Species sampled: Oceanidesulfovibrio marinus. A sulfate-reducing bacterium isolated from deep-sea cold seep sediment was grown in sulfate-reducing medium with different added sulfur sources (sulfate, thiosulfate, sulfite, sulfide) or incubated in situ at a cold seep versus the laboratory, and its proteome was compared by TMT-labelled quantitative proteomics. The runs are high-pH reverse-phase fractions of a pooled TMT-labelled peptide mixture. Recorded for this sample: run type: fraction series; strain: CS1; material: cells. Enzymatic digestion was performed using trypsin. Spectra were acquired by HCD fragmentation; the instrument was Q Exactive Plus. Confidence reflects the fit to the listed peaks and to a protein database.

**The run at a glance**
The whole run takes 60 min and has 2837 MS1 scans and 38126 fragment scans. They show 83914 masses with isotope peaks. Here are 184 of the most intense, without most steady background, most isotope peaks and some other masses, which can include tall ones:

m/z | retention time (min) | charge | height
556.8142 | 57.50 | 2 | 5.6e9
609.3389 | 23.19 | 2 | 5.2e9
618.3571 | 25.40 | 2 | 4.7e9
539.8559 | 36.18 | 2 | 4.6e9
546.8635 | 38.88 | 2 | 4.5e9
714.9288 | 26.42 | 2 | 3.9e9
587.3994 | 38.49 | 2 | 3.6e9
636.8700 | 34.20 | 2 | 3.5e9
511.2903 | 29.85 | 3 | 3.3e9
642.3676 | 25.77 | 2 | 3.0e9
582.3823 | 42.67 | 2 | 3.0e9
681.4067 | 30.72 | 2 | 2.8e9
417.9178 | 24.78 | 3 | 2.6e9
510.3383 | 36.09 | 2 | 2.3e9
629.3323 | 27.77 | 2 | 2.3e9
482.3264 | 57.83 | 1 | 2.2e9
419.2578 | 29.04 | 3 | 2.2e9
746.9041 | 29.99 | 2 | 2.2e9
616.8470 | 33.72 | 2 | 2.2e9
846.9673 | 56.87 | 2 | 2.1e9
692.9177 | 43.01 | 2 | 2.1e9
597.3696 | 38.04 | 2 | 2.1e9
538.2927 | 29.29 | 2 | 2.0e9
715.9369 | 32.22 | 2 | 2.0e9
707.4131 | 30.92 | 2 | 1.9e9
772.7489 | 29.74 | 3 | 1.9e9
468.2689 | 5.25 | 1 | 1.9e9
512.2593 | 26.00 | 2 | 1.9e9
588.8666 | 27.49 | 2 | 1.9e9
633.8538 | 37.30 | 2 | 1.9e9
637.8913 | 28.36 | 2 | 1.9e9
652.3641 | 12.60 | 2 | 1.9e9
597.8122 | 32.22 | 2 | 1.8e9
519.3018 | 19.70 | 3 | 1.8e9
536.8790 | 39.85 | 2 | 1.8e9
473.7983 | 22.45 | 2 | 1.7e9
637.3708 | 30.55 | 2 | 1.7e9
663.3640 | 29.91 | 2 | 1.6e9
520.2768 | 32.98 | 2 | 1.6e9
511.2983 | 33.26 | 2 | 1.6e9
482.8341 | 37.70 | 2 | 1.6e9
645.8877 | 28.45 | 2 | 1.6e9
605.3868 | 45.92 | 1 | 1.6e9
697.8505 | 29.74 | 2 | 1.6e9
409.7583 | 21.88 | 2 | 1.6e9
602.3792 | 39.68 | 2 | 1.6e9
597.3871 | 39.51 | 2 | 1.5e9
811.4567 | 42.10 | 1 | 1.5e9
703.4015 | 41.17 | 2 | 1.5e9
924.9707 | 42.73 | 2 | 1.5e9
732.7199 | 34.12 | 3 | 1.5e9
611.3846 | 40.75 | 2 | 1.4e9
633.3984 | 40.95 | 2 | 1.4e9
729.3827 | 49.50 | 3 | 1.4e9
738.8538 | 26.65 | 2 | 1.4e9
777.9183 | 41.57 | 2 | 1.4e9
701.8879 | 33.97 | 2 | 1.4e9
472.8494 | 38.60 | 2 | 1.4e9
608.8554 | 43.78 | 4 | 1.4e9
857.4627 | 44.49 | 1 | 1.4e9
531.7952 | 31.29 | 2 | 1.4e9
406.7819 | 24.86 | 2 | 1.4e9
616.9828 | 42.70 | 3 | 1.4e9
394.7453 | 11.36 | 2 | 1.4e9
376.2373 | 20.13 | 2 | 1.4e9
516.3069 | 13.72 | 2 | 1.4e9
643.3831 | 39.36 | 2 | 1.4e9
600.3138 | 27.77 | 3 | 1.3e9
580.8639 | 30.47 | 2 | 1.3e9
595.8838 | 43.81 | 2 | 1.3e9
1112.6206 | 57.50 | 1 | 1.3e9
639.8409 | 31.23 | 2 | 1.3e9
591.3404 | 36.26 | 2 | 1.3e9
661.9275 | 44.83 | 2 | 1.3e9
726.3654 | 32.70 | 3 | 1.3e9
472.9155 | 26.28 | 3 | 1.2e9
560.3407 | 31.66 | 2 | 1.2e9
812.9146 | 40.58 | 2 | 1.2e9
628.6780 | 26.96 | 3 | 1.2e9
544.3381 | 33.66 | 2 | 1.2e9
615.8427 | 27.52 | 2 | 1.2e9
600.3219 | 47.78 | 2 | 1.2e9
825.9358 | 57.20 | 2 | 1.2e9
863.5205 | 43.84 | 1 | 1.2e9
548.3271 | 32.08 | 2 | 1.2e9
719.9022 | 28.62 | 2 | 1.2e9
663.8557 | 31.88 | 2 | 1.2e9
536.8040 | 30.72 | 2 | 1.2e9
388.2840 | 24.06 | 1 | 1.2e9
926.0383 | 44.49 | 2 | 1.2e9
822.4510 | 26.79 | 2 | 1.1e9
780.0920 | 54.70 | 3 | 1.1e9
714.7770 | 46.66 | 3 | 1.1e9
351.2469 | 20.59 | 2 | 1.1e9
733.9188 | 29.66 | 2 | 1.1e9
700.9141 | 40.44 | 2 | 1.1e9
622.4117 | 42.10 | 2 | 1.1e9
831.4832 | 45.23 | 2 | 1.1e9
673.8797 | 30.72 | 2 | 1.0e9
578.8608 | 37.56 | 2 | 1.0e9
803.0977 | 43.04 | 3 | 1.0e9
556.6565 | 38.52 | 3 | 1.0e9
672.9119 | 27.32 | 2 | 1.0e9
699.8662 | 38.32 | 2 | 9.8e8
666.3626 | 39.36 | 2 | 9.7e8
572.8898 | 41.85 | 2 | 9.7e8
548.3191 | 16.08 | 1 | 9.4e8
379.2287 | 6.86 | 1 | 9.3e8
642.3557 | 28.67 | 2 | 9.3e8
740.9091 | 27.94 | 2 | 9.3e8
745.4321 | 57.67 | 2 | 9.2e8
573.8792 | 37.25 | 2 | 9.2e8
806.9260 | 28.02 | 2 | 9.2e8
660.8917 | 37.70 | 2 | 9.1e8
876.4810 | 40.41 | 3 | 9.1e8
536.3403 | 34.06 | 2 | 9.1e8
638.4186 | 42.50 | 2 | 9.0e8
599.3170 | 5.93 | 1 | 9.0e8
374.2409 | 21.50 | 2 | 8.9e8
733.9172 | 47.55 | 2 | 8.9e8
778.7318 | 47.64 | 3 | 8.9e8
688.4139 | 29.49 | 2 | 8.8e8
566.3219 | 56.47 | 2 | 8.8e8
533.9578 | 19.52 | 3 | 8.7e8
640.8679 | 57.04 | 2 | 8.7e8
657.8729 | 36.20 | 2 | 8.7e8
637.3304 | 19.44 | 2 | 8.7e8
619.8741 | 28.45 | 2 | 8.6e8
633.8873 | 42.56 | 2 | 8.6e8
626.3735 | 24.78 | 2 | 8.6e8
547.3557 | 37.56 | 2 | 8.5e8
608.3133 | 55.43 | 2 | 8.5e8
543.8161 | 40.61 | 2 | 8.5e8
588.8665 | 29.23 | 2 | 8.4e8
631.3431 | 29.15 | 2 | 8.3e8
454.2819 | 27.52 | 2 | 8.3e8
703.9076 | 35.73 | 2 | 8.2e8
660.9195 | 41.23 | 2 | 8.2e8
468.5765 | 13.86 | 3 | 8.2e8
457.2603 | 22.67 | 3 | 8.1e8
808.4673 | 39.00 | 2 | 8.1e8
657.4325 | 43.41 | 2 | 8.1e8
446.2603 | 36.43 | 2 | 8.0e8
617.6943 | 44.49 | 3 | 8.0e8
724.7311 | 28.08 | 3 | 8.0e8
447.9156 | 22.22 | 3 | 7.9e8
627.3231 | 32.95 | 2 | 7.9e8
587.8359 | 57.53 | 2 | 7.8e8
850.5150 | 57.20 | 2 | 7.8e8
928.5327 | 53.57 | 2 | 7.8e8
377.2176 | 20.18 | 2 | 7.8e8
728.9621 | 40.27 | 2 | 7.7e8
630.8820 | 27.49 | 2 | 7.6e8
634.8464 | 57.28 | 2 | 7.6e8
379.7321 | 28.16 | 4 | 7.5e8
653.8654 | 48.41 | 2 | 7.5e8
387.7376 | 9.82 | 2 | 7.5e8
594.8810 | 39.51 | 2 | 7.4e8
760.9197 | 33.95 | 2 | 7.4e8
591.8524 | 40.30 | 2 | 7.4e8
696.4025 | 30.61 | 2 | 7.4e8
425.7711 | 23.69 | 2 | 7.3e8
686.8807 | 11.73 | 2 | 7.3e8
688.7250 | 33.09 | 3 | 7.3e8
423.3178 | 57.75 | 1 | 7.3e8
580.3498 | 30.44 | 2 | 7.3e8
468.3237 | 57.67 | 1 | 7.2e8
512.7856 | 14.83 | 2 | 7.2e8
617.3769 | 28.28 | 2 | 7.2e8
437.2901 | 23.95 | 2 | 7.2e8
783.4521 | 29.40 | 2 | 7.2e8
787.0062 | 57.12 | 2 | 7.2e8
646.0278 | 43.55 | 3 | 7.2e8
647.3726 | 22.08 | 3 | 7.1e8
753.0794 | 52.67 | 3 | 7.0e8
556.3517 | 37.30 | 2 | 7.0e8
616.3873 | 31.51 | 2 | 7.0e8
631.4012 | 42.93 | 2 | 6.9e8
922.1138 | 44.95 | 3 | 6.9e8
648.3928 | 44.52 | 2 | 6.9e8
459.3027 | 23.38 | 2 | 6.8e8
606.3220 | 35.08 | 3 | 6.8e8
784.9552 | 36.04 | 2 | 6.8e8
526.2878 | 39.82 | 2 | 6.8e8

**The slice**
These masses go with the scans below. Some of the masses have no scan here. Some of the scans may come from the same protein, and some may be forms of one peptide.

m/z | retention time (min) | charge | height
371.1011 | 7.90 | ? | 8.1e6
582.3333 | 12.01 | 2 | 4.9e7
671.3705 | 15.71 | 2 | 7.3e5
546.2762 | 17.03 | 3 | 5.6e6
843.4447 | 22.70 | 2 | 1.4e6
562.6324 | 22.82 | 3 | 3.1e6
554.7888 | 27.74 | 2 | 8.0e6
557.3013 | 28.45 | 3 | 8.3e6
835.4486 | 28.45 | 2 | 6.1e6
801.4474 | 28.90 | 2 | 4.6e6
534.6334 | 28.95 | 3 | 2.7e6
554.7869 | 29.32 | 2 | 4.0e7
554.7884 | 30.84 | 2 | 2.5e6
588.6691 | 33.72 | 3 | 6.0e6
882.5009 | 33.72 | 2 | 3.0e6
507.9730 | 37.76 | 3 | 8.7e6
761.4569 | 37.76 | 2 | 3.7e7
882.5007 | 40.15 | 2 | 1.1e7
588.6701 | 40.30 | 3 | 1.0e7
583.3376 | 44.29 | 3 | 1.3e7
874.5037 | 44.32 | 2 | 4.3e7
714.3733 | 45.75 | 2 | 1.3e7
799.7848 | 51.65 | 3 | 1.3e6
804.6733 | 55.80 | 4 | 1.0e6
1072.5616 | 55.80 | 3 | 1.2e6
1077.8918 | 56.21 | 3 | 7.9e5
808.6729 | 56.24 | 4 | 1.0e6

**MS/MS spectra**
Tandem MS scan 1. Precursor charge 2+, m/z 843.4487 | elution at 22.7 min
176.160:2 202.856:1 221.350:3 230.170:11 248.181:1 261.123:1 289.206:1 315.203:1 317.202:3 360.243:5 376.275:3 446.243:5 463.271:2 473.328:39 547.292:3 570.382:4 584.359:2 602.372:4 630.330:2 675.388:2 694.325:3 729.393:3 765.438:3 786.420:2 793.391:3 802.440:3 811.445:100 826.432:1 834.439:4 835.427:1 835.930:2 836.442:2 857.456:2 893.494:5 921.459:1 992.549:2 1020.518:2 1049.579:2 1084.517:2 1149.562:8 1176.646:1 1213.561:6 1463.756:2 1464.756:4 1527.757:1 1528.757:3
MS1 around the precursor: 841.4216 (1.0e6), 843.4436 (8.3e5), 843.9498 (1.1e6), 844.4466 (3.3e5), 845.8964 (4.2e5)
Candidate: [TMT6plex]-SETM[Oxidation]VGAYEPK[TMT6plex] (99%)
Protein: Trehalose-binding protein (DQK91_15315, A0A6P1ZDQ5)
Ions assigned: 376.275 (y1), 473.328 (y2), 602.372 (y3), 765.438 (y4), 893.494 (y6), 992.549 (y7), 317.202 (b1), 446.243 (b2), 547.292 (b3), 694.325 (b4), 793.391 (b5), 921.459 (b7), 1084.517 (b8), 1213.561 (b9), 584.359 (y3-H2O), 1176.646 (y9-CH4SO), 630.330 (b4-CH4SO), 729.393 (b5-CH4SO), 786.420 (b6-CH4SO), 857.456 (b7-CH4SO), 1020.518 (b8-CH4SO), 1149.562 (b9-CH4SO), 289.206 (a1), 811.445 (precursor-CH4SO++), 834.439 (precursor-H2O++), 230.170 (whole tag)

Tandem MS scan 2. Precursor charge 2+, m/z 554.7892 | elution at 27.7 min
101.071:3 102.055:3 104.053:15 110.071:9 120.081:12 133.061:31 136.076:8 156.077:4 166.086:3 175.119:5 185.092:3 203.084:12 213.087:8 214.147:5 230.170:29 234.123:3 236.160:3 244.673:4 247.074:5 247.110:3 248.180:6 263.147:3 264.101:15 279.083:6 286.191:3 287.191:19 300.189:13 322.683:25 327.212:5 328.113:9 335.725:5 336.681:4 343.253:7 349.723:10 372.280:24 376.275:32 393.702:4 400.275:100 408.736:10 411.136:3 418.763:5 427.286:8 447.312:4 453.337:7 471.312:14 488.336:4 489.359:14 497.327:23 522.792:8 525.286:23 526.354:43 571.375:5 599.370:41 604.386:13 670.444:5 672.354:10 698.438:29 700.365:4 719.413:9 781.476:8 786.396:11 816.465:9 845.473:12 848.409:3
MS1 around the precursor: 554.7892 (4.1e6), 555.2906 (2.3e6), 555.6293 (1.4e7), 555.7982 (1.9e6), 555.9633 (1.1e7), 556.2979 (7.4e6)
Candidate: [TMT6plex]-LQQVM[Oxidation]MN (99%)
Protein: Electron transfer flavoprotein subunit beta (DQK91_00990, A0A6P1ZL71)
Ions assigned: 133.061 (y1), 264.101 (y2), 411.136 (y3), 343.253 (b1), 471.312 (b2), 599.370 (b3), 698.438 (b4), 845.473 (b5), 247.074 (y2-NH3), 781.476 (b5-CH4SO), 571.375 (a3), 670.444 (a4), 101.071 (Q immonium), 104.053 (M immonium), 230.170 (whole tag)

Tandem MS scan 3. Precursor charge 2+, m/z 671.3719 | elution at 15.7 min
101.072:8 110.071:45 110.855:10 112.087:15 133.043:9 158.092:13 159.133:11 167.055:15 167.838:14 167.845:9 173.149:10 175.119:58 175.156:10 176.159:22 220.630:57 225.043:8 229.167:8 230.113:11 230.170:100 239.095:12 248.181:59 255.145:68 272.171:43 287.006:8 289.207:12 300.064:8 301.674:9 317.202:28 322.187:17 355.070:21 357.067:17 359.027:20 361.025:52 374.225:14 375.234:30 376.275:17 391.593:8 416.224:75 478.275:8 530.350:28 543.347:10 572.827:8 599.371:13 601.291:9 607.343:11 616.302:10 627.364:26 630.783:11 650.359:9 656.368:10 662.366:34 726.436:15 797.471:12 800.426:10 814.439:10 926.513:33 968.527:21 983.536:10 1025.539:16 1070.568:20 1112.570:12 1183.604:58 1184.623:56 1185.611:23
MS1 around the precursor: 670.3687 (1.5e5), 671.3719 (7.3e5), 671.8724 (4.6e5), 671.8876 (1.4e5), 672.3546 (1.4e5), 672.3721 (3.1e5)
Candidate: [TMT6plex]-SGPGVVAEGSPR (99%)
Protein: Trehalose-binding protein (DQK91_15315, A0A6P1ZDQ5)
Ions assigned: 175.119 (y1), 272.171 (y2), 416.224 (y4), 616.302 (y6), 814.439 (y8), 1025.539 (y11), 317.202 (b1), 374.225 (b2), 627.364 (b5), 726.436 (b6), 797.471 (b7), 926.513 (b8), 983.536 (b9), 1070.568 (b10), 158.092 (y1-NH3), 255.145 (y2-NH3), 289.207 (a1), 599.371 (a5), 662.366 (precursor-H2O++), 112.087 (R-NH3 immonium), 230.170 (whole tag)

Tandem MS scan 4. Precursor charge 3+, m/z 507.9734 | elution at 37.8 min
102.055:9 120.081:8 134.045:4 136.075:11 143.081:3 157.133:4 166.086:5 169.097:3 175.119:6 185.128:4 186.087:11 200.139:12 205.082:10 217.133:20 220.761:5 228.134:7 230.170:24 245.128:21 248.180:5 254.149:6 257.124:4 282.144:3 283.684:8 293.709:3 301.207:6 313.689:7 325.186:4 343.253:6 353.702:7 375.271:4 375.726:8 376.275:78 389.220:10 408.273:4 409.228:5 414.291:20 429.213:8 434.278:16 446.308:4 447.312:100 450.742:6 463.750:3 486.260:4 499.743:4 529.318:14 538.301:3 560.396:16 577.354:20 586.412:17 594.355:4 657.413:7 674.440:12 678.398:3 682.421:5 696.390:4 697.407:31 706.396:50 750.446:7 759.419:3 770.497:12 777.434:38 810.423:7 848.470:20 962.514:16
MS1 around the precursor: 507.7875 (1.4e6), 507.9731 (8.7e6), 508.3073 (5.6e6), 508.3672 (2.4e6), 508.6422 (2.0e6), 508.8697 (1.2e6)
Candidate: [TMT6plex]-ALYEAANLAK[TMT6plex] (99%)
Protein: Electron transfer flavoprotein subunit beta (DQK91_00990, A0A6P1ZL71)
Ions assigned: 376.275 (y1), 447.312 (y2), 560.396 (y3), 674.440 (y4), 301.207 (b1), 414.291 (b2), 577.354 (b3), 706.396 (b4), 777.434 (b5), 848.470 (b6), 962.514 (b7), 657.413 (y4-NH3), 759.419 (b5-H2O), 678.398 (a4), 143.081 (int. AA), 157.133 (int. LA-CO), 185.128 (int. LA), 186.087 (int. AN), 200.139 (int. NL-CO), 228.134 (int. NL), 257.124 (int. AAN), 102.055 (E immonium), 136.075 (Y immonium), 230.170 (whole tag)

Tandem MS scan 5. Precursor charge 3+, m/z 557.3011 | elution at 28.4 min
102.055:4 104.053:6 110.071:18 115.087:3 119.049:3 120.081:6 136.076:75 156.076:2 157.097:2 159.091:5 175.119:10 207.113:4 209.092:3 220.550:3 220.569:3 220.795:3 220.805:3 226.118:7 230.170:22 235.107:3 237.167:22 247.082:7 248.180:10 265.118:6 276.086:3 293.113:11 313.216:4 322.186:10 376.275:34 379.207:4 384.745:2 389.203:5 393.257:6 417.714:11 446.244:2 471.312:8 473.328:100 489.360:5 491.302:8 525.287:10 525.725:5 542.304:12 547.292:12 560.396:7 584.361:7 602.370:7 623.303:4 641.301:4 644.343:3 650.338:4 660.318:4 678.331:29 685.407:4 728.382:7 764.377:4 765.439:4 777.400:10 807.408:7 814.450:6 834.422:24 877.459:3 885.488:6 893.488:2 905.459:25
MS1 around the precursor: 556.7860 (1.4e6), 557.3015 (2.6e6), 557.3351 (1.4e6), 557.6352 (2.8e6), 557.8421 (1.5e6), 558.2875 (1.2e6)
Against scan 1, the neutral mass is about 16.00 Da lighter. Recurring here: scan 1's b2, b3, y1, y2, y3, y4 and y6. Shifted by that mass: that scan's b4 to 678.331, b5 to 777.400, b7 to 905.459.
Candidate: [TMT6plex]-SETMVGAYEPK[TMT6plex] (99%)
Protein: Trehalose-binding protein (DQK91_15315, A0A6P1ZDQ5)
Ions assigned: 376.275 (y1), 473.328 (y2), 237.167 (y2++), 602.370 (y3), 765.439 (y4), 893.488 (y6), 446.244 (b2), 547.292 (b3), 678.331 (b4), 777.400 (b5), 834.422 (b6), 905.459 (b7), 584.361 (y3-H2O), 660.318 (b4-H2O), 650.338 (a4), 877.459 (a7), 157.097 (int. VG), 207.113 (int. AY-CO), 235.107 (int. AY), 265.118 (int. YE-CO), 293.113 (int. YE), 102.055 (E immonium), 104.053 (M immonium), 136.076 (Y immonium), 230.170 (whole tag)

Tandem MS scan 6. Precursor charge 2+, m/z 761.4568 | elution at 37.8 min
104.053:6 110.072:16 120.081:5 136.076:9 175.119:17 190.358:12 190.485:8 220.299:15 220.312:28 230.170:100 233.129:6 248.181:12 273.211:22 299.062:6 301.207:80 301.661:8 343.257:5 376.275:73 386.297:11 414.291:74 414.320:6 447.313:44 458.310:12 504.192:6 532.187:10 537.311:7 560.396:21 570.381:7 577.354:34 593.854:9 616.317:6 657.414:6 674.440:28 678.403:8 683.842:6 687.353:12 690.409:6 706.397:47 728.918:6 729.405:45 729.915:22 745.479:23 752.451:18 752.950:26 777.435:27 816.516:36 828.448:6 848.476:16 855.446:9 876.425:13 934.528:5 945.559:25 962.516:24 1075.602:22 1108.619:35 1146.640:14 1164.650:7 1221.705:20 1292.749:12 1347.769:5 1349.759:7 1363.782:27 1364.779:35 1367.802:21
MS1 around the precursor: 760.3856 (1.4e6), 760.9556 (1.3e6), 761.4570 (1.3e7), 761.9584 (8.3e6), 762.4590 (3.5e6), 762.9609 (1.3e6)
The same neutral mass as scan 4, in a different charge state and at about the same time. Recurring here: that scan's b4, b5, b6, b7, y1, y2, y3 and y4.
Candidate: [TMT6plex]-ALYEAANLAK[TMT6plex] (99%)
Protein: Electron transfer flavoprotein subunit beta (DQK91_00990, A0A6P1ZL71)
Ions assigned: 376.275 (y1), 447.313 (y2), 560.396 (y3), 674.440 (y4), 745.479 (y5), 816.516 (y6), 945.559 (y7), 1108.619 (y8), 1221.705 (y9), 301.207 (b1), 414.291 (b2), 577.354 (b3), 706.397 (b4), 777.435 (b5), 848.476 (b6), 962.516 (b7), 1075.602 (b8), 1146.640 (b9), 657.414 (y4-NH3), 273.211 (a1), 386.297 (a2), 678.403 (a4), 752.451 (precursor-H2O++), 752.950 (precursor-NH3++), 136.076 (Y immonium), 230.170 (whole tag)

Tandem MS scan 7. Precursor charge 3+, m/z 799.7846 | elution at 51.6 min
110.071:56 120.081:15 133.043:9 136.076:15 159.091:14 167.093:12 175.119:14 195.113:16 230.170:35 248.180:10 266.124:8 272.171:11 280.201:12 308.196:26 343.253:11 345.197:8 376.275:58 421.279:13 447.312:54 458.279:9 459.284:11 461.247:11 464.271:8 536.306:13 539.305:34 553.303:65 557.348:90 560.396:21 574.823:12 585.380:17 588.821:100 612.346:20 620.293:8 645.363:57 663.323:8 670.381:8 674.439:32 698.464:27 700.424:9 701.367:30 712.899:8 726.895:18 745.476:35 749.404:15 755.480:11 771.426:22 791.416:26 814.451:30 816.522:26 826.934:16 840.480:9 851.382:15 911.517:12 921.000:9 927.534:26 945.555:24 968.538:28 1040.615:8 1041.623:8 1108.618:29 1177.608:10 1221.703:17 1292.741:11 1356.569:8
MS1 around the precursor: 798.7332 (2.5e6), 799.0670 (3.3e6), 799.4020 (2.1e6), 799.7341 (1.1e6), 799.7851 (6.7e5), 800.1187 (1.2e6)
Relative to scan 6, this peptide measures about 875.43 Da heavier. Recurring here: that scan's y1, y2, y3, y4, y5, y7, y8 and y9.
Candidate: [TMT6plex]-VLDPWAGHALYEAANLAK[TMT6plex] (99%)
Protein: Electron transfer flavoprotein subunit beta (DQK91_00990, A0A6P1ZL71)
Ions assigned: 376.275 (y1), 447.312 (y2), 560.396 (y3), 674.439 (y4), 745.476 (y5), 945.555 (y7), 1108.618 (y8), 1221.703 (y9), 1292.741 (y10), 921.000 (y15++), 557.348 (b3), 840.480 (b5), 911.517 (b6), 968.538 (b7), 553.303 (b8++), 588.821 (b9++), 645.363 (b10++), 726.895 (b11++), 791.416 (b12++), 826.934 (b13++), 266.124 (int. AGH), 620.293 (int. PWAGHA), 110.071 (H immonium), 136.076 (Y immonium), 159.091 (W immonium), 230.170 (whole tag)

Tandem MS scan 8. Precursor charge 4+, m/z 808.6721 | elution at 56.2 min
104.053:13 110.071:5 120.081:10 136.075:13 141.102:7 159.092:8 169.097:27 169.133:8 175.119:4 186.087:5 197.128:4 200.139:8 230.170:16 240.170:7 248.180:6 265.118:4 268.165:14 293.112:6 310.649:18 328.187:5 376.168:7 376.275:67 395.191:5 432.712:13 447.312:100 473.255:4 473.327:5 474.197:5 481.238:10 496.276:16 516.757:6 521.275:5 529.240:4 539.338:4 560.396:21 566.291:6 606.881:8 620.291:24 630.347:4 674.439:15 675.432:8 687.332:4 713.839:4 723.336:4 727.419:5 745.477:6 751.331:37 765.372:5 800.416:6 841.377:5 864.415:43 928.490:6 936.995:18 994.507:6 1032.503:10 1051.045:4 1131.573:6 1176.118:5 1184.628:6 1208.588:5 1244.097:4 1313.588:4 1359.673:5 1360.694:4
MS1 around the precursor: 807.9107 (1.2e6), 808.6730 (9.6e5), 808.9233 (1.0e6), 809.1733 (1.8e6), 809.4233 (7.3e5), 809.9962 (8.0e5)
Against scan 7, the neutral mass is about 834.33 Da heavier. The peaks in common include that scan's y1, y2, y3, y4 and y5. Moved by the same mass, divided by the ion's charge: that scan's b12++ to 1208.588 (b19++ here), b13++ to 1244.097 (b20++ here).
Candidate: [TMT6plex]-NEM[Oxidation]MLPAVLDPW[Dioxidation]AGHALYEAANLAK[TMT6plex] (75%)
Protein: Electron transfer flavoprotein subunit beta (DQK91_00990, A0A6P1ZL71), if the peptide is right
Ions assigned: 376.275 (y1), 447.312 (y2), 560.396 (y3), 674.439 (y4), 745.477 (y5), 496.276 (y12+++), 936.995 (y15++), 994.507 (y16++), 1051.045 (y17++), 1184.628 (y20++), 473.255 (b2), 620.291 (b3), 751.331 (b4), 864.415 (b5), 1032.503 (b7), 1131.573 (b8), 1359.673 (b10), 1208.588 (b19++), 1244.097 (b20++), 1176.118 (y20-NH3++), 687.332 (b4-CH4SO), 800.416 (b5-CH4SO), 723.336 (a4), 141.102 (int. PA-CO), 169.097 (int. PA), 186.087 (int. AN), 265.118 (int. YE-CO), 268.165 (int. PAV), 293.112 (int. YE), 328.187 (int. VLD), 104.053 (M immonium), 110.071 (H immonium), 136.075 (Y immonium), 159.092 (W immonium), 230.170 (whole tag)

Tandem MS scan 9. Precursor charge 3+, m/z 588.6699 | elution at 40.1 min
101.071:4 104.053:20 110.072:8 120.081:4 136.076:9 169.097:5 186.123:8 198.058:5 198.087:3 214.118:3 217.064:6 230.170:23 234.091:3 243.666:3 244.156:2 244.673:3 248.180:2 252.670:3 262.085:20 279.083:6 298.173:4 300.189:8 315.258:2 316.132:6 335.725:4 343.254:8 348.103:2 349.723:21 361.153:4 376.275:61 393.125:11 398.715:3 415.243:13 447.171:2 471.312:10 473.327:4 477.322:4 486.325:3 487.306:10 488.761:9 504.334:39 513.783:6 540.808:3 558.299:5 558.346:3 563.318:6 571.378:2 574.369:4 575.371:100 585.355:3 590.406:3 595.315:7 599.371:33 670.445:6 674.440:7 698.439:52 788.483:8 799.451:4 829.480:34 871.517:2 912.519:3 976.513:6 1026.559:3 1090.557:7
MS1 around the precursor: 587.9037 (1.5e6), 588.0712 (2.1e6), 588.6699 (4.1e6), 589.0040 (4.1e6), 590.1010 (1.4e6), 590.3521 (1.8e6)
Compared with scan 2, this peptide measures about 655.42 Da heavier. The peaks in common include scan 2's b1, b2, b3 and b4. Moved by the same mass: that scan's y1 to 788.483 (y5 here).
Candidate: [TMT6plex]-LQQVMM[Oxidation]NVAQK[TMT6plex] (99%)
Protein: Electron transfer flavoprotein subunit beta (DQK91_00990, A0A6P1ZL71)
Ions assigned: 376.275 (y1), 504.334 (y2), 252.670 (y2++), 575.371 (y3), 674.440 (y4), 788.483 (y5), 343.254 (b1), 471.312 (b2), 599.371 (b3), 698.439 (b4), 829.480 (b5), 976.513 (b6), 1090.557 (b7), 486.325 (y2-H2O), 487.306 (y2-NH3), 244.156 (y2-NH3++), 558.346 (y3-NH3), 871.517 (y6-CH4SO), 912.519 (b6-CH4SO), 1026.559 (b7-CH4SO), 315.258 (a1), 571.378 (a3), 670.445 (a4), 186.123 (int. NV-CO), 214.118 (int. NV), 234.091 (int. M[Oxidation]N-CO), 262.085 (int. M[Oxidation]N), 279.083 (int. MM[Oxidation]), 361.153 (int. M[Oxidation]NV), 393.125 (int. MM[Oxidation]N), 101.071 (Q immonium), 104.053 (M immonium), 230.170 (whole tag)

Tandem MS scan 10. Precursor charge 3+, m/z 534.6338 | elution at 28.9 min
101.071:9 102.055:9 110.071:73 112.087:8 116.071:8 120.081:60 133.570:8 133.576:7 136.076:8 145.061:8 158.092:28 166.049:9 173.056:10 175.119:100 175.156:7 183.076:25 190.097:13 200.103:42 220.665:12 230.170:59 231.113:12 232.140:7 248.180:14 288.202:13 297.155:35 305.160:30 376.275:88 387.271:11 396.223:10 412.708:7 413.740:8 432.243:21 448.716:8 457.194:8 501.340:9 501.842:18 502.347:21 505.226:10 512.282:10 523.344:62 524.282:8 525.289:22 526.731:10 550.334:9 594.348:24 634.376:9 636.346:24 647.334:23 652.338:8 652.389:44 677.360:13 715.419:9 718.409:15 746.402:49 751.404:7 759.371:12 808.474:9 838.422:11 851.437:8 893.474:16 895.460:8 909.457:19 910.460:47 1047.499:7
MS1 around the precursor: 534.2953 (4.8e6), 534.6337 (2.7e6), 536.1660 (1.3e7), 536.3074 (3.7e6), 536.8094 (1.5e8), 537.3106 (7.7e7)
Candidate: AQPAQVGAAGVEFK[TMT6plex] (99%)
Protein: Electron transfer flavoprotein subunit beta (DQK91_00990, A0A6P1ZL71)
Ions assigned: 376.275 (y1), 523.344 (y2), 652.389 (y3), 808.474 (y5), 200.103 (b2), 297.155 (b3), 652.338 (b7), 851.437 (b10), 634.376 (y3-H2O), 183.076 (b2-NH3), 396.223 (int. PAQV), 524.282 (int. PAQVGA), 101.071 (Q immonium), 102.055 (E immonium), 120.081 (F immonium), 230.170 (whole tag)

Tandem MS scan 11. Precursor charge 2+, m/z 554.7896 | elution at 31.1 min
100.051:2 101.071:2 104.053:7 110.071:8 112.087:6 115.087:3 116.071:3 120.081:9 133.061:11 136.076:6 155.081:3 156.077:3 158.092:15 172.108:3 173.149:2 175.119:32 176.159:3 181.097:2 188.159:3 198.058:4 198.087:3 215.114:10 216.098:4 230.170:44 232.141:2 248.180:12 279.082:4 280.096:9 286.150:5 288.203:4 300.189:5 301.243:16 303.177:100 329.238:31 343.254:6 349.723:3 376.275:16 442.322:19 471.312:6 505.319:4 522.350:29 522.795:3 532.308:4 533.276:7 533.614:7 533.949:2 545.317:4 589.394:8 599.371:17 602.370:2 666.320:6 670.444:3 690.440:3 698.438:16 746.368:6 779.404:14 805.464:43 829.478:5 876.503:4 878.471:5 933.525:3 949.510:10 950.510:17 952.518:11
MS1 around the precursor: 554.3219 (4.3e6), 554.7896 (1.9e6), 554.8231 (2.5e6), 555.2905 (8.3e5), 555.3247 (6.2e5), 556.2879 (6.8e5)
Same precursor as scan 2, but 3 min later. A modification may sit on another residue here, which would move the fragments between the two sites. Recurring here: that scan's b1, b2, b3, b4 and y1.
Candidate: [TMT6plex]-LQQVMM[Oxidation]N (85%)
Protein: Electron transfer flavoprotein subunit beta (DQK91_00990, A0A6P1ZL71)
Ions assigned: 133.061 (y1), 280.096 (y2), 343.254 (b1), 471.312 (b2), 599.371 (b3), 698.438 (b4), 829.478 (b5), 216.098 (y2-CH4SO), 670.444 (a4), 101.071 (Q immonium), 104.053 (M immonium), 230.170 (whole tag)

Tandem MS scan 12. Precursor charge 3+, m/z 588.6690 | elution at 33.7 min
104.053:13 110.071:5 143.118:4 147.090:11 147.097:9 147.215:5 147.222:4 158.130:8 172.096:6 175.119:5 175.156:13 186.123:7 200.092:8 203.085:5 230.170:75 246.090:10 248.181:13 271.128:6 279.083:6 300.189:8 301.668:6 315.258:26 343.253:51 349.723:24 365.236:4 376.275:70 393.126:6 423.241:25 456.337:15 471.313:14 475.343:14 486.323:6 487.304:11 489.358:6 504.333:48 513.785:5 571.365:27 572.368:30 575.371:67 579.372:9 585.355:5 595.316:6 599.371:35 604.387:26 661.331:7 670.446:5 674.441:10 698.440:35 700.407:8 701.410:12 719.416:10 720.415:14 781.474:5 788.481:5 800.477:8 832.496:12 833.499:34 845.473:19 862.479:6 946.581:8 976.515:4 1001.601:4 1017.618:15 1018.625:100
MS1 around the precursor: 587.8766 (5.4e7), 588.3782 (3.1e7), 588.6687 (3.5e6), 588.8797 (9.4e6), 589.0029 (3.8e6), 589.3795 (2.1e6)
Same precursor as scan 9, but 6 min earlier. A modification may sit on another residue here, which would move the fragments between the two sites. Shared peaks include scan 9's b3, b4, b6, y1, y2, y3, y4 and y5.
Candidate: [TMT6plex]-LQQVM[Oxidation]MNVAQK[TMT6plex] (99%)
Protein: Electron transfer flavoprotein subunit beta (DQK91_00990, A0A6P1ZL71)
Ions assigned: 376.275 (y1), 504.333 (y2), 575.371 (y3), 674.441 (y4), 788.481 (y5), 343.253 (b1), 471.313 (b2), 599.371 (b3), 698.440 (b4), 845.473 (b5), 976.515 (b6), 486.323 (y2-H2O), 487.304 (y2-NH3), 781.474 (b5-CH4SO), 315.258 (a1), 670.446 (a4), 246.090 (int. MN), 279.083 (int. M[Oxidation]M), 393.126 (int. M[Oxidation]MN), 104.053 (M immonium), 230.170 (whole tag)

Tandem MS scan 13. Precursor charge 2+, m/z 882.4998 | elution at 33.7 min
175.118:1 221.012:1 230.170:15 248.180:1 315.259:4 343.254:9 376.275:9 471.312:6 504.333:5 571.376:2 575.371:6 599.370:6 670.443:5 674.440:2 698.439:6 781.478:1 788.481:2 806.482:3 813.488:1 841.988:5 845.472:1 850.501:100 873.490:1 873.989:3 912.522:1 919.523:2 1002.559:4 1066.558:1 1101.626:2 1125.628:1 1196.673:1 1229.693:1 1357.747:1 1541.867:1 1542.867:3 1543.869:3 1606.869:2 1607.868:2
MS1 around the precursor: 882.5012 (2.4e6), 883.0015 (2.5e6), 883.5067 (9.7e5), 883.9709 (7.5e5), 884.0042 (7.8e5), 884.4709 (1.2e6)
The same neutral mass as scan 12, at another charge and at about the same time. Shared peaks include that scan's b3, b4, b5, y1, y2, y3, y4 and y5.
Candidate: [TMT6plex]-LQQVM[Oxidation]MNVAQK[TMT6plex] (99%)
Protein: Electron transfer flavoprotein subunit beta (DQK91_00990, A0A6P1ZL71)
Ions assigned: 376.275 (y1), 504.333 (y2), 575.371 (y3), 674.440 (y4), 788.481 (y5), 919.523 (y6), 1066.558 (y7), 343.254 (b1), 471.312 (b2), 599.370 (b3), 698.439 (b4), 845.472 (b5), 1002.559 (y7-CH4SO), 1101.626 (y8-CH4SO), 1229.693 (y9-CH4SO), 1357.747 (y10-CH4SO), 781.478 (b5-CH4SO), 1125.628 (b8-CH4SO), 315.259 (a1), 571.376 (a3), 670.443 (a4), 850.501 (precursor-CH4SO++), 873.490 (precursor-H2O++), 873.989 (precursor-NH3++), 230.170 (whole tag)

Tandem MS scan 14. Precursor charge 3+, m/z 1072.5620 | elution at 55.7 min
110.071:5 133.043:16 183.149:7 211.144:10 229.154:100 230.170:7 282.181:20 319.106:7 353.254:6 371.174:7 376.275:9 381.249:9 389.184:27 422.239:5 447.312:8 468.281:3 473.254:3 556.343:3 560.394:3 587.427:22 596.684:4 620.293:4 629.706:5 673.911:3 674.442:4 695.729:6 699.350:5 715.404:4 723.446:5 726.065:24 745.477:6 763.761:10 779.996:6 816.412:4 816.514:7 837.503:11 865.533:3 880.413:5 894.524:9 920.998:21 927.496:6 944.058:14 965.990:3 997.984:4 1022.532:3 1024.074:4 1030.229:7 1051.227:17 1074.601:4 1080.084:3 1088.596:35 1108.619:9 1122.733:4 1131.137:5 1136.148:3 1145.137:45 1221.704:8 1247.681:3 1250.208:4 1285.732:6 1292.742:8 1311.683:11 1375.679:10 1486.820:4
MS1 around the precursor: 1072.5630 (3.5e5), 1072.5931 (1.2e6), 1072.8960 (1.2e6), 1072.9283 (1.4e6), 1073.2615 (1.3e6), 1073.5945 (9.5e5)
Compared with scan 7, this peptide measures about 818.33 Da heavier. Shared peaks include that scan's y2, y3, y4, y5, y8, y9, y10 and y15++. Moved by the same mass, divided by the ion's charge: that scan's b3 to 1375.679 (b10 here), b9++ to 997.984 (b16++ here).
Candidate: [TMT6plex]-NEM[Oxidation]M[Oxidation]LPAVLDPWAGHALYEAANLAK[TMT6plex] (99%)
Protein: Electron transfer flavoprotein subunit beta (DQK91_00990, A0A6P1ZL71)
Ions assigned: 376.275 (y1), 447.312 (y2), 560.394 (y3), 674.442 (y4), 745.477 (y5), 816.514 (y6), 1108.619 (y8), 1221.704 (y9), 1292.742 (y10), 715.404 (y11++), 1486.820 (y12), 920.998 (y15++), 473.254 (b2), 620.293 (b3), 880.413 (b5), 1375.679 (b10), 997.984 (b16++), 816.412 (b5-CH4SO), 1311.683 (b10-CH4SO), 1051.227 (precursor-CH4SO+++), 110.071 (H immonium), 230.170 (whole tag)

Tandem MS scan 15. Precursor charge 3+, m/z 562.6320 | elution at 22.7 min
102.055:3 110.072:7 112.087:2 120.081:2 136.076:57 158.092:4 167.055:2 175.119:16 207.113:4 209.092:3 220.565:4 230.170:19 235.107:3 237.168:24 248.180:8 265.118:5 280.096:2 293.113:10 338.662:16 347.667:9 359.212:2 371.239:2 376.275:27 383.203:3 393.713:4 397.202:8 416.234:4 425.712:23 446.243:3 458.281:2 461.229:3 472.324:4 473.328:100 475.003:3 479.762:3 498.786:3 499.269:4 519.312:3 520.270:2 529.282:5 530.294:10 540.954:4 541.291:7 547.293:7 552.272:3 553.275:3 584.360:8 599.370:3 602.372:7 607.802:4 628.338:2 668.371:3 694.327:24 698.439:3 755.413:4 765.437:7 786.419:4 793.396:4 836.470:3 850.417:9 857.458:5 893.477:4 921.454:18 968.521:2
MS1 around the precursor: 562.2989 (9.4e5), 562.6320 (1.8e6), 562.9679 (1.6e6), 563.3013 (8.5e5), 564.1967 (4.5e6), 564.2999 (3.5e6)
The same neutral mass as scan 1, in a different charge state and at about the same time. Recurring here: scan 1's b3, b4, b5, b7, y1, y2, y3 and y4.
Candidate: [TMT6plex]-SETM[Oxidation]VGAYEPK[TMT6plex] (99%)
Protein: Trehalose-binding protein (DQK91_15315, A0A6P1ZDQ5)
Ions assigned: 376.275 (y1), 473.328 (y2), 237.168 (y2++), 602.372 (y3), 765.437 (y4), 836.470 (y5), 446.243 (b2), 547.293 (b3), 694.327 (b4), 793.396 (b5), 850.417 (b6), 921.454 (b7), 584.360 (y3-H2O), 529.282 (b3-H2O), 786.419 (b6-CH4SO), 857.458 (b7-CH4SO), 207.113 (int. AY-CO), 235.107 (int. AY), 265.118 (int. YE-CO), 293.113 (int. YE), 102.055 (E immonium), 136.076 (Y immonium), 230.170 (whole tag)

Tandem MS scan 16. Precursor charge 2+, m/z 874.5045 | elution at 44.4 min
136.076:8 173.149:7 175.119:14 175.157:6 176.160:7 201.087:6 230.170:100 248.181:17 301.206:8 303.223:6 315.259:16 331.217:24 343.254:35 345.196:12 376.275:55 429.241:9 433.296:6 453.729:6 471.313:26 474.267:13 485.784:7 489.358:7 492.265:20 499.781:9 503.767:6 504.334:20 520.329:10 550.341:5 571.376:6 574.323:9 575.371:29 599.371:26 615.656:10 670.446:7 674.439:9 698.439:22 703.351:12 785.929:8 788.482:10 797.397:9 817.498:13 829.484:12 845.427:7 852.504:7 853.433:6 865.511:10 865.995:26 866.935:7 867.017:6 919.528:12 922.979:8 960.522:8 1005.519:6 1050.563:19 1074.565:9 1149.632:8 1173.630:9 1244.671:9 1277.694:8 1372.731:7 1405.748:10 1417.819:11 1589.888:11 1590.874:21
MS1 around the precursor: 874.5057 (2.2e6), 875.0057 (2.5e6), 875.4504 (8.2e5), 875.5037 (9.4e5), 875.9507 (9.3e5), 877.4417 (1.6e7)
Against scan 13, the neutral mass is about 15.99 Da lighter. The peaks in common include scan 13's b3, b4, y1, y2, y3, y4, y5 and y6. Shifted by that mass: scan 13's b5 to 829.484, y7 to 1050.563.
Candidate: [TMT6plex]-LQQVMMNVAQK[TMT6plex] (99%)
Protein: Electron transfer flavoprotein subunit beta (DQK91_00990, A0A6P1ZL71)
Ions assigned: 376.275 (y1), 504.334 (y2), 575.371 (y3), 674.439 (y4), 788.482 (y5), 919.528 (y6), 1050.563 (y7), 1149.632 (y8), 1277.694 (y9), 1405.748 (y10), 343.254 (b1), 471.313 (b2), 599.371 (b3), 698.439 (b4), 829.484 (b5), 960.522 (b6), 1074.565 (b7), 1173.630 (b8), 1244.671 (b9), 1372.731 (b10), 315.259 (a1), 571.376 (a3), 670.446 (a4), 865.995 (precursor-NH3++), 230.170 (whole tag)

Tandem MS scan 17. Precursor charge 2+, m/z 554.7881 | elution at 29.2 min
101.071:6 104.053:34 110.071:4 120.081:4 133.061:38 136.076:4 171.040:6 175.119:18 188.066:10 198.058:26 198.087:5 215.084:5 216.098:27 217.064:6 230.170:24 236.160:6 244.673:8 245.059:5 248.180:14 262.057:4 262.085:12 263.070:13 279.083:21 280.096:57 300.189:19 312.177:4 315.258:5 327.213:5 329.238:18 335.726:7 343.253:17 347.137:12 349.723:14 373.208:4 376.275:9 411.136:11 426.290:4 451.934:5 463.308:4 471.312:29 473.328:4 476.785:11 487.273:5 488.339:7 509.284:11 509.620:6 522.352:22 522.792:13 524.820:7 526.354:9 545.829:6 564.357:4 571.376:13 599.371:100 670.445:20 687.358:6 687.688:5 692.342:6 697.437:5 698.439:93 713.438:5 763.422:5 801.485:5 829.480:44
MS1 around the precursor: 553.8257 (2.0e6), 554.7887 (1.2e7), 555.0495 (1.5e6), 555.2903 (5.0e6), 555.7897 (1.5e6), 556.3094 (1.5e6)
The same precursor as scan 2. A modification may sit on another residue here, which would move the fragments between the two sites. Recurring here: scan 2's b1, b2, b3, b4, y1 and y3.
Candidate: [TMT6plex]-LQQVMM[Oxidation]N (99%)
Protein: Electron transfer flavoprotein subunit beta (DQK91_00990, A0A6P1ZL71)
Ions assigned: 133.061 (y1), 280.096 (y2), 411.136 (y3), 343.253 (b1), 471.312 (b2), 599.371 (b3), 698.439 (b4), 829.480 (b5), 216.098 (y2-CH4SO), 262.085 (y2-H2O), 263.070 (y2-NH3), 347.137 (y3-CH4SO), 315.258 (a1), 571.376 (a3), 670.445 (a4), 801.485 (a5), 522.792 (precursor-CH4SO++), 279.083 (int. MM[Oxidation]), 101.071 (Q immonium), 104.053 (M immonium), 230.170 (whole tag)

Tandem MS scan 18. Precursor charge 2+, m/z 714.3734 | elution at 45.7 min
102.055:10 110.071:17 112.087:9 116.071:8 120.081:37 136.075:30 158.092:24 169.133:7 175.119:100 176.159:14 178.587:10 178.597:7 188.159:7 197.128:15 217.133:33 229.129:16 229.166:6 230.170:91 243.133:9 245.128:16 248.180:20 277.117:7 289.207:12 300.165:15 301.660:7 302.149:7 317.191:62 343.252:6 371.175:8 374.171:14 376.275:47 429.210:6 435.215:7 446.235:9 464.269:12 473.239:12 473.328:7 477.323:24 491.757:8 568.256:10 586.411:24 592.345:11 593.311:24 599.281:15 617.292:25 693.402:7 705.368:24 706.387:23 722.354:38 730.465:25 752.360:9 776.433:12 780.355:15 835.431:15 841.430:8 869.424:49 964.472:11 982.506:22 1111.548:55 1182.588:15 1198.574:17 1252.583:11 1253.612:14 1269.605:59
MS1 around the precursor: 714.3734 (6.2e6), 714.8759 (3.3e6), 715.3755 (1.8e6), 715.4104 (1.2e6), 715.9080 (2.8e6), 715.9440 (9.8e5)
Candidate: [TMT6plex]-SFEEFIEAAR (99%)
Protein: Trehalose-binding protein (DQK91_15315, A0A6P1ZDQ5)
Ions assigned: 175.119 (y1), 317.191 (y3), 446.235 (y4), 706.387 (y6), 835.431 (y7), 964.472 (y8), 464.269 (b2), 593.311 (b3), 722.354 (b4), 869.424 (b5), 982.506 (b6), 1111.548 (b7), 1182.588 (b8), 1253.612 (b9), 158.092 (y1-NH3), 229.129 (y2-NH3), 300.165 (y3-NH3), 429.210 (y4-NH3), 289.207 (a1), 841.430 (a5), 705.368 (precursor-H2O++), 243.133 (int. IE), 277.117 (int. FE), 102.055 (E immonium), 112.087 (R-NH3 immonium), 120.081 (F immonium), 230.170 (whole tag)

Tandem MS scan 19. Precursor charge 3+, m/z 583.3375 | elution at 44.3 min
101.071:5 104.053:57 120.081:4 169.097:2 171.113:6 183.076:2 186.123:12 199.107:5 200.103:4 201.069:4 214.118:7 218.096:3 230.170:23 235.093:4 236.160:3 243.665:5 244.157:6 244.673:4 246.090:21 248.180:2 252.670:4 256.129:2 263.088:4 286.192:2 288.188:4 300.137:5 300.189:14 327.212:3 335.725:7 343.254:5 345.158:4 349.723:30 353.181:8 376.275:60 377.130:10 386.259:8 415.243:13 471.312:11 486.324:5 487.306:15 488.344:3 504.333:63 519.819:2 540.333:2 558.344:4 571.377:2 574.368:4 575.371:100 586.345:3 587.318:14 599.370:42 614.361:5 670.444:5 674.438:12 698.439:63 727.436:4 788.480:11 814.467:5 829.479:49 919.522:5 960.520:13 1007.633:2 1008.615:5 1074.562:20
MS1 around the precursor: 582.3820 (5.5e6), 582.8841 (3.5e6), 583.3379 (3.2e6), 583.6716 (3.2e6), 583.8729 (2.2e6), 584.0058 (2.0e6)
Same neutral mass as scan 16, in a different charge state and at about the same time. Shared peaks include that scan's b6, b7, y1, y2, y3, y4, y5 and y6.
Candidate: [TMT6plex]-LQQVMMNVAQK[TMT6plex] (99%)
Protein: Electron transfer flavoprotein subunit beta (DQK91_00990, A0A6P1ZL71)
Ions assigned: 376.275 (y1), 504.333 (y2), 252.670 (y2++), 575.371 (y3), 288.188 (y3++), 674.438 (y4), 788.480 (y5), 919.522 (y6), 343.254 (b1), 471.312 (b2), 599.370 (b3), 698.439 (b4), 829.479 (b5), 960.520 (b6), 1074.562 (b7), 486.324 (y2-H2O), 487.306 (y2-NH3), 244.157 (y2-NH3++), 558.344 (y3-NH3), 571.377 (a3), 670.444 (a4), 171.113 (int. VA), 186.123 (int. NV-CO), 200.103 (int. AQ), 214.118 (int. NV), 218.096 (int. MN-CO), 235.093 (int. MM-CO), 246.090 (int. MN), 263.088 (int. MM), 345.158 (int. MNV), 377.130 (int. MMN), 101.071 (Q immonium), 104.053 (M immonium), 230.170 (whole tag)

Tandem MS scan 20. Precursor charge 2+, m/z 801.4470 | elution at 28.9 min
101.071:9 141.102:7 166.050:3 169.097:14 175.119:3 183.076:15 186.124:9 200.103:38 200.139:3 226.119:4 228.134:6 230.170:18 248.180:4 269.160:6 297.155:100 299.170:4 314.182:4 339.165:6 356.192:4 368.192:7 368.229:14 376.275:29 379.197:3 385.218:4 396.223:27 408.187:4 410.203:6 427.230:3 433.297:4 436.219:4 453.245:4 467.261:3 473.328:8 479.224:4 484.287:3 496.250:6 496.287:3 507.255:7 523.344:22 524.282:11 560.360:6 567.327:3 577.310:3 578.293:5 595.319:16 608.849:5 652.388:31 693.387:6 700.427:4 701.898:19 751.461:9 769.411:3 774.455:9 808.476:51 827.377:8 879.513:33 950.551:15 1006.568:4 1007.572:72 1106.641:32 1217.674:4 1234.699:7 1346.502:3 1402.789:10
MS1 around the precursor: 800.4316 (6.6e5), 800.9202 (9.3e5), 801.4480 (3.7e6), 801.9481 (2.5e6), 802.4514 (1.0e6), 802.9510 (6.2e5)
Same neutral mass as scan 10, at another charge and at about the same time. Recurring here: that scan's b2, b3, y1, y2, y3 and y5.
Candidate: AQPAQVGAAGVEFK[TMT6plex] (99%)
Protein: Electron transfer flavoprotein subunit beta (DQK91_00990, A0A6P1ZL71)
Ions assigned: 376.275 (y1), 523.344 (y2), 652.388 (y3), 751.461 (y4), 808.476 (y5), 879.513 (y6), 950.551 (y7), 1007.572 (y8), 1106.641 (y9), 1234.699 (y10), 1402.789 (y12), 701.898 (y12++), 200.103 (b2), 297.155 (b3), 368.192 (b4), 496.250 (b5), 595.319 (b6), 467.261 (y7-NH3++), 1217.674 (y10-NH3), 608.849 (y10-H2O++), 693.387 (y12-NH3++), 183.076 (b2-NH3), 479.224 (b5-NH3), 577.310 (b6-H2O), 578.293 (b6-NH3), 269.160 (a3), 567.327 (a6), 141.102 (int. PA-CO), 169.097 (int. PA), 200.139 (int. QV-CO), 226.119 (int. QP), 228.134 (int. QV), 299.170 (int. AQV), 356.192 (int. AQVG), 396.223 (int. PAQV), 453.245 (int. PAQVG), 524.282 (int. PAQVGA), 101.071 (Q immonium), 230.170 (whole tag)

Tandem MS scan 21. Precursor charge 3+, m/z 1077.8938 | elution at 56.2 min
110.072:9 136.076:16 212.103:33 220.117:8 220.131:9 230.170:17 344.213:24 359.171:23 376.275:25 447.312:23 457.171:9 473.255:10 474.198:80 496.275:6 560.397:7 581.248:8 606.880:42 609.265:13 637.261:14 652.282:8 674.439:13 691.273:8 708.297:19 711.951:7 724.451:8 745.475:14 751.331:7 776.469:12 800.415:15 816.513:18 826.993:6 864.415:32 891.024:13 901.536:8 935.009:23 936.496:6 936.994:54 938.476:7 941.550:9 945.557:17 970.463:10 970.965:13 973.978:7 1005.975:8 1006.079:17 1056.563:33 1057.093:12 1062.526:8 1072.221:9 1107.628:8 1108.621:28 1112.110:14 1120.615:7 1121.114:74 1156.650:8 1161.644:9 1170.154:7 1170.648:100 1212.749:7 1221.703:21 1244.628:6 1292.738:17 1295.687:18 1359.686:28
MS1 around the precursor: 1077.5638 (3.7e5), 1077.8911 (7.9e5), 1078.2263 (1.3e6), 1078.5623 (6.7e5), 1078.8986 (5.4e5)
Candidate: [TMT6plex]-NEM[Oxidation]MLPAVLDPW[Dioxidation]AGHALYEAANLAK[TMT6plex] (45%) / [TMT6plex]-NEMM[Oxidation]LPAVLDPW[Dioxidation]AGHALYEAANLAK[TMT6plex] (45%)
Protein: Electron transfer flavoprotein subunit beta (DQK91_00990, A0A6P1ZL71)
Ions assigned under the best match: 376.275 (y1), 447.312 (y2), 560.397 (y3), 674.439 (y4), 745.475 (y5), 816.513 (y6), 945.557 (y7), 1108.621 (y8), 1221.703 (y9), 1292.738 (y10), 936.994 (y15++), 344.213 (b1), 473.255 (b2), 751.331 (b4), 864.415 (b5), 1359.686 (b10), 970.463 (b15++), 1005.975 (b16++), 1062.526 (b17++), 800.415 (b5-CH4SO), 1295.687 (b10-CH4SO), 1056.563 (precursor-CH4SO+++), 1072.221 (precursor-NH3+++), 496.275 (int. PAVLD), 581.248 (int. PW[Dioxidation]AGH), 652.282 (int. PW[Dioxidation]AGHA), 110.072 (H immonium), 136.076 (Y immonium), 230.170 (whole tag), 970.965 (b15++ isotope)

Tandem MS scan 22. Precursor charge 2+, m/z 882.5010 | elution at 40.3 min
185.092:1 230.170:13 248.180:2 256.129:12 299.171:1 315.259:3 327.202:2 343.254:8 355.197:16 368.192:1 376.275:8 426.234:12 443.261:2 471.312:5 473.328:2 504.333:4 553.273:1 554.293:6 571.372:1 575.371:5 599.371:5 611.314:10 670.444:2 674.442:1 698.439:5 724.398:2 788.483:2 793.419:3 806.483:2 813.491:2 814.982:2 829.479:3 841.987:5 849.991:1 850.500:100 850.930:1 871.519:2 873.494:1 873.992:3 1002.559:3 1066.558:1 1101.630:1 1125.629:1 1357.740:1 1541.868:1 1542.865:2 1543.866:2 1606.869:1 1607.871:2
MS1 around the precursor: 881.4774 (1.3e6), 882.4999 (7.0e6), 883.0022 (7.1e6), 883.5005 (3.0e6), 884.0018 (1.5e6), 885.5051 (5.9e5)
Same neutral mass as scan 9, at another charge and at about the same time. The peaks in common include scan 9's b3, b4, b5, y1, y2, y3, y4 and y5.
Candidate: [TMT6plex]-LQQVMM[Oxidation]NVAQK[TMT6plex] (95%)
Protein: Electron transfer flavoprotein subunit beta (DQK91_00990, A0A6P1ZL71)
Ions assigned: 376.275 (y1), 504.333 (y2), 575.371 (y3), 674.442 (y4), 788.483 (y5), 1066.558 (y7), 343.254 (b1), 471.312 (b2), 599.371 (b3), 698.439 (b4), 829.479 (b5), 871.519 (y6-CH4SO), 1002.559 (y7-CH4SO), 1101.630 (y8-CH4SO), 1357.740 (y10-CH4SO), 1125.629 (b8-CH4SO), 315.259 (a1), 571.372 (a3), 670.444 (a4), 850.500 (precursor-CH4SO++), 873.494 (precursor-H2O++), 873.992 (precursor-NH3++), 299.171 (int. VAQ), 230.170 (whole tag)

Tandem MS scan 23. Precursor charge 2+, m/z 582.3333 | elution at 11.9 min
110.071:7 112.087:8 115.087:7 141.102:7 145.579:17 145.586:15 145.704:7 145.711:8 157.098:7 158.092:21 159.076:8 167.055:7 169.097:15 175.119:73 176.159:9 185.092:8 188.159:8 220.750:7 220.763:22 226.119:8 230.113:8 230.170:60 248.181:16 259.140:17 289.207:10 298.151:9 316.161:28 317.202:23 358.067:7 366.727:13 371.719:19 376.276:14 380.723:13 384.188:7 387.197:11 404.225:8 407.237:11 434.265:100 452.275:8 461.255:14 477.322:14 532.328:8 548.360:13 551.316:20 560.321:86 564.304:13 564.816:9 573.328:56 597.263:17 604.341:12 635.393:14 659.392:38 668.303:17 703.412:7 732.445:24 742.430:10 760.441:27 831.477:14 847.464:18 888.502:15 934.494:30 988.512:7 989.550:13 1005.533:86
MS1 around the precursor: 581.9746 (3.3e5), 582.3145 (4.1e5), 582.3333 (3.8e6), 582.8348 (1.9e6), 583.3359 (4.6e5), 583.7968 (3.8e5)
Candidate: [TMT6plex]-SGSVVTAGTR (99%)
Protein: Trehalose-binding protein (DQK91_15315, A0A6P1ZDQ5)
Ions assigned: 175.119 (y1), 404.225 (y4), 604.341 (y6), 703.412 (y7), 847.464 (y9), 317.202 (b1), 461.255 (b3), 560.321 (b4), 659.392 (b5), 760.441 (b6), 831.477 (b7), 888.502 (b8), 989.550 (b9), 158.092 (y1-NH3), 259.140 (y2-NH3), 316.161 (y3-NH3), 387.197 (y4-NH3), 742.430 (b6-H2O), 289.207 (a1), 532.328 (a4), 732.445 (a6), 573.328 (precursor-H2O++), 159.076 (int. GT), 230.113 (int. TAG), 112.087 (R-NH3 immonium), 230.170 (whole tag)

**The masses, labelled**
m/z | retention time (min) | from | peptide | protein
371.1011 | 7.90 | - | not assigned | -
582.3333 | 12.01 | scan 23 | [TMT6plex]-SGSVVTAGTR | Trehalose-binding protein (A0A6P1ZDQ5)
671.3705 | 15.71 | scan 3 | [TMT6plex]-SGPGVVAEGSPR | Trehalose-binding protein (A0A6P1ZDQ5)
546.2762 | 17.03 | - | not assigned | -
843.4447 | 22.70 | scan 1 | [TMT6plex]-SETM[Oxidation]VGAYEPK[TMT6plex] | Trehalose-binding protein (A0A6P1ZDQ5)
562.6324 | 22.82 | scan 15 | [TMT6plex]-SETM[Oxidation]VGAYEPK[TMT6plex] | Trehalose-binding protein (A0A6P1ZDQ5)
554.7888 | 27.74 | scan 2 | [TMT6plex]-LQQVM[Oxidation]MN | Electron transfer flavoprotein subunit beta (A0A6P1ZL71)
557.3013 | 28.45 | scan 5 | [TMT6plex]-SETMVGAYEPK[TMT6plex] | Trehalose-binding protein (A0A6P1ZDQ5)
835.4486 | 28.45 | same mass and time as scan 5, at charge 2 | [TMT6plex]-SETMVGAYEPK[TMT6plex] | Trehalose-binding protein (A0A6P1ZDQ5)
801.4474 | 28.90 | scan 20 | AQPAQVGAAGVEFK[TMT6plex] | Electron transfer flavoprotein subunit beta (A0A6P1ZL71)
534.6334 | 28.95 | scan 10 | AQPAQVGAAGVEFK[TMT6plex] | Electron transfer flavoprotein subunit beta (A0A6P1ZL71)
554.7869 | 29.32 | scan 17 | [TMT6plex]-LQQVMM[Oxidation]N | Electron transfer flavoprotein subunit beta (A0A6P1ZL71)
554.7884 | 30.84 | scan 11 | [TMT6plex]-LQQVMM[Oxidation]N | Electron transfer flavoprotein subunit beta (A0A6P1ZL71)
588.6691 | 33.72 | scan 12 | [TMT6plex]-LQQVM[Oxidation]MNVAQK[TMT6plex] | Electron transfer flavoprotein subunit beta (A0A6P1ZL71)
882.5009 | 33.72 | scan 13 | [TMT6plex]-LQQVM[Oxidation]MNVAQK[TMT6plex] | Electron transfer flavoprotein subunit beta (A0A6P1ZL71)
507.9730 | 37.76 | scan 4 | [TMT6plex]-ALYEAANLAK[TMT6plex] | Electron transfer flavoprotein subunit beta (A0A6P1ZL71)
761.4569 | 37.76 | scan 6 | [TMT6plex]-ALYEAANLAK[TMT6plex] | Electron transfer flavoprotein subunit beta (A0A6P1ZL71)
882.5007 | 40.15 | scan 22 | [TMT6plex]-LQQVMM[Oxidation]NVAQK[TMT6plex] | Electron transfer flavoprotein subunit beta (A0A6P1ZL71)
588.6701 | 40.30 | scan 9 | [TMT6plex]-LQQVMM[Oxidation]NVAQK[TMT6plex] | Electron transfer flavoprotein subunit beta (A0A6P1ZL71)
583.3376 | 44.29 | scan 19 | [TMT6plex]-LQQVMMNVAQK[TMT6plex] | Electron transfer flavoprotein subunit beta (A0A6P1ZL71)
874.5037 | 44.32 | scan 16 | [TMT6plex]-LQQVMMNVAQK[TMT6plex] | Electron transfer flavoprotein subunit beta (A0A6P1ZL71)
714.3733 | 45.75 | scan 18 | [TMT6plex]-SFEEFIEAAR | Trehalose-binding protein (A0A6P1ZDQ5)
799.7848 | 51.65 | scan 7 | [TMT6plex]-VLDPWAGHALYEAANLAK[TMT6plex] | Electron transfer flavoprotein subunit beta (A0A6P1ZL71)
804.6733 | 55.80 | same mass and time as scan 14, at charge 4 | [TMT6plex]-NEM[Oxidation]M[Oxidation]LPAVLDPWAGHALYEAANLAK[TMT6plex] | Electron transfer flavoprotein subunit beta (A0A6P1ZL71)
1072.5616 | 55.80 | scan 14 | [TMT6plex]-NEM[Oxidation]M[Oxidation]LPAVLDPWAGHALYEAANLAK[TMT6plex] | Electron transfer flavoprotein subunit beta (A0A6P1ZL71)
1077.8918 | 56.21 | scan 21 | [TMT6plex]-NEM[Oxidation]MLPAVLDPW[Dioxidation]AGHALYEAANLAK[TMT6plex] (site uncertain) | Electron transfer flavoprotein subunit beta (A0A6P1ZL71)
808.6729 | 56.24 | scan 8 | [TMT6plex]-NEM[Oxidation]MLPAVLDPW[Dioxidation]AGHALYEAANLAK[TMT6plex] (uncertain) | Electron transfer flavoprotein subunit beta (A0A6P1ZL71), if the peptide is right

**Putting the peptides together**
- Scans 1, 3, 5, 15, 18 and 23: 4 peptides of Trehalose-binding protein (DQK91_15315, A0A6P1ZDQ5). These scans cover residues 2-12, 22-31, 291-302 and 339-348 of its 553 residues.
- Scans 2, 4, 6, 7, 9, 10, 11, 12, 13, 14, 16, 17, 19, 20, 21 and 22: 6 peptides of Electron transfer flavoprotein subunit beta (DQK91_00990, A0A6P1ZL71). These scans cover residues 32-56, 74-84 and 222-235 of its 267 residues. Scan 8 may belong here too.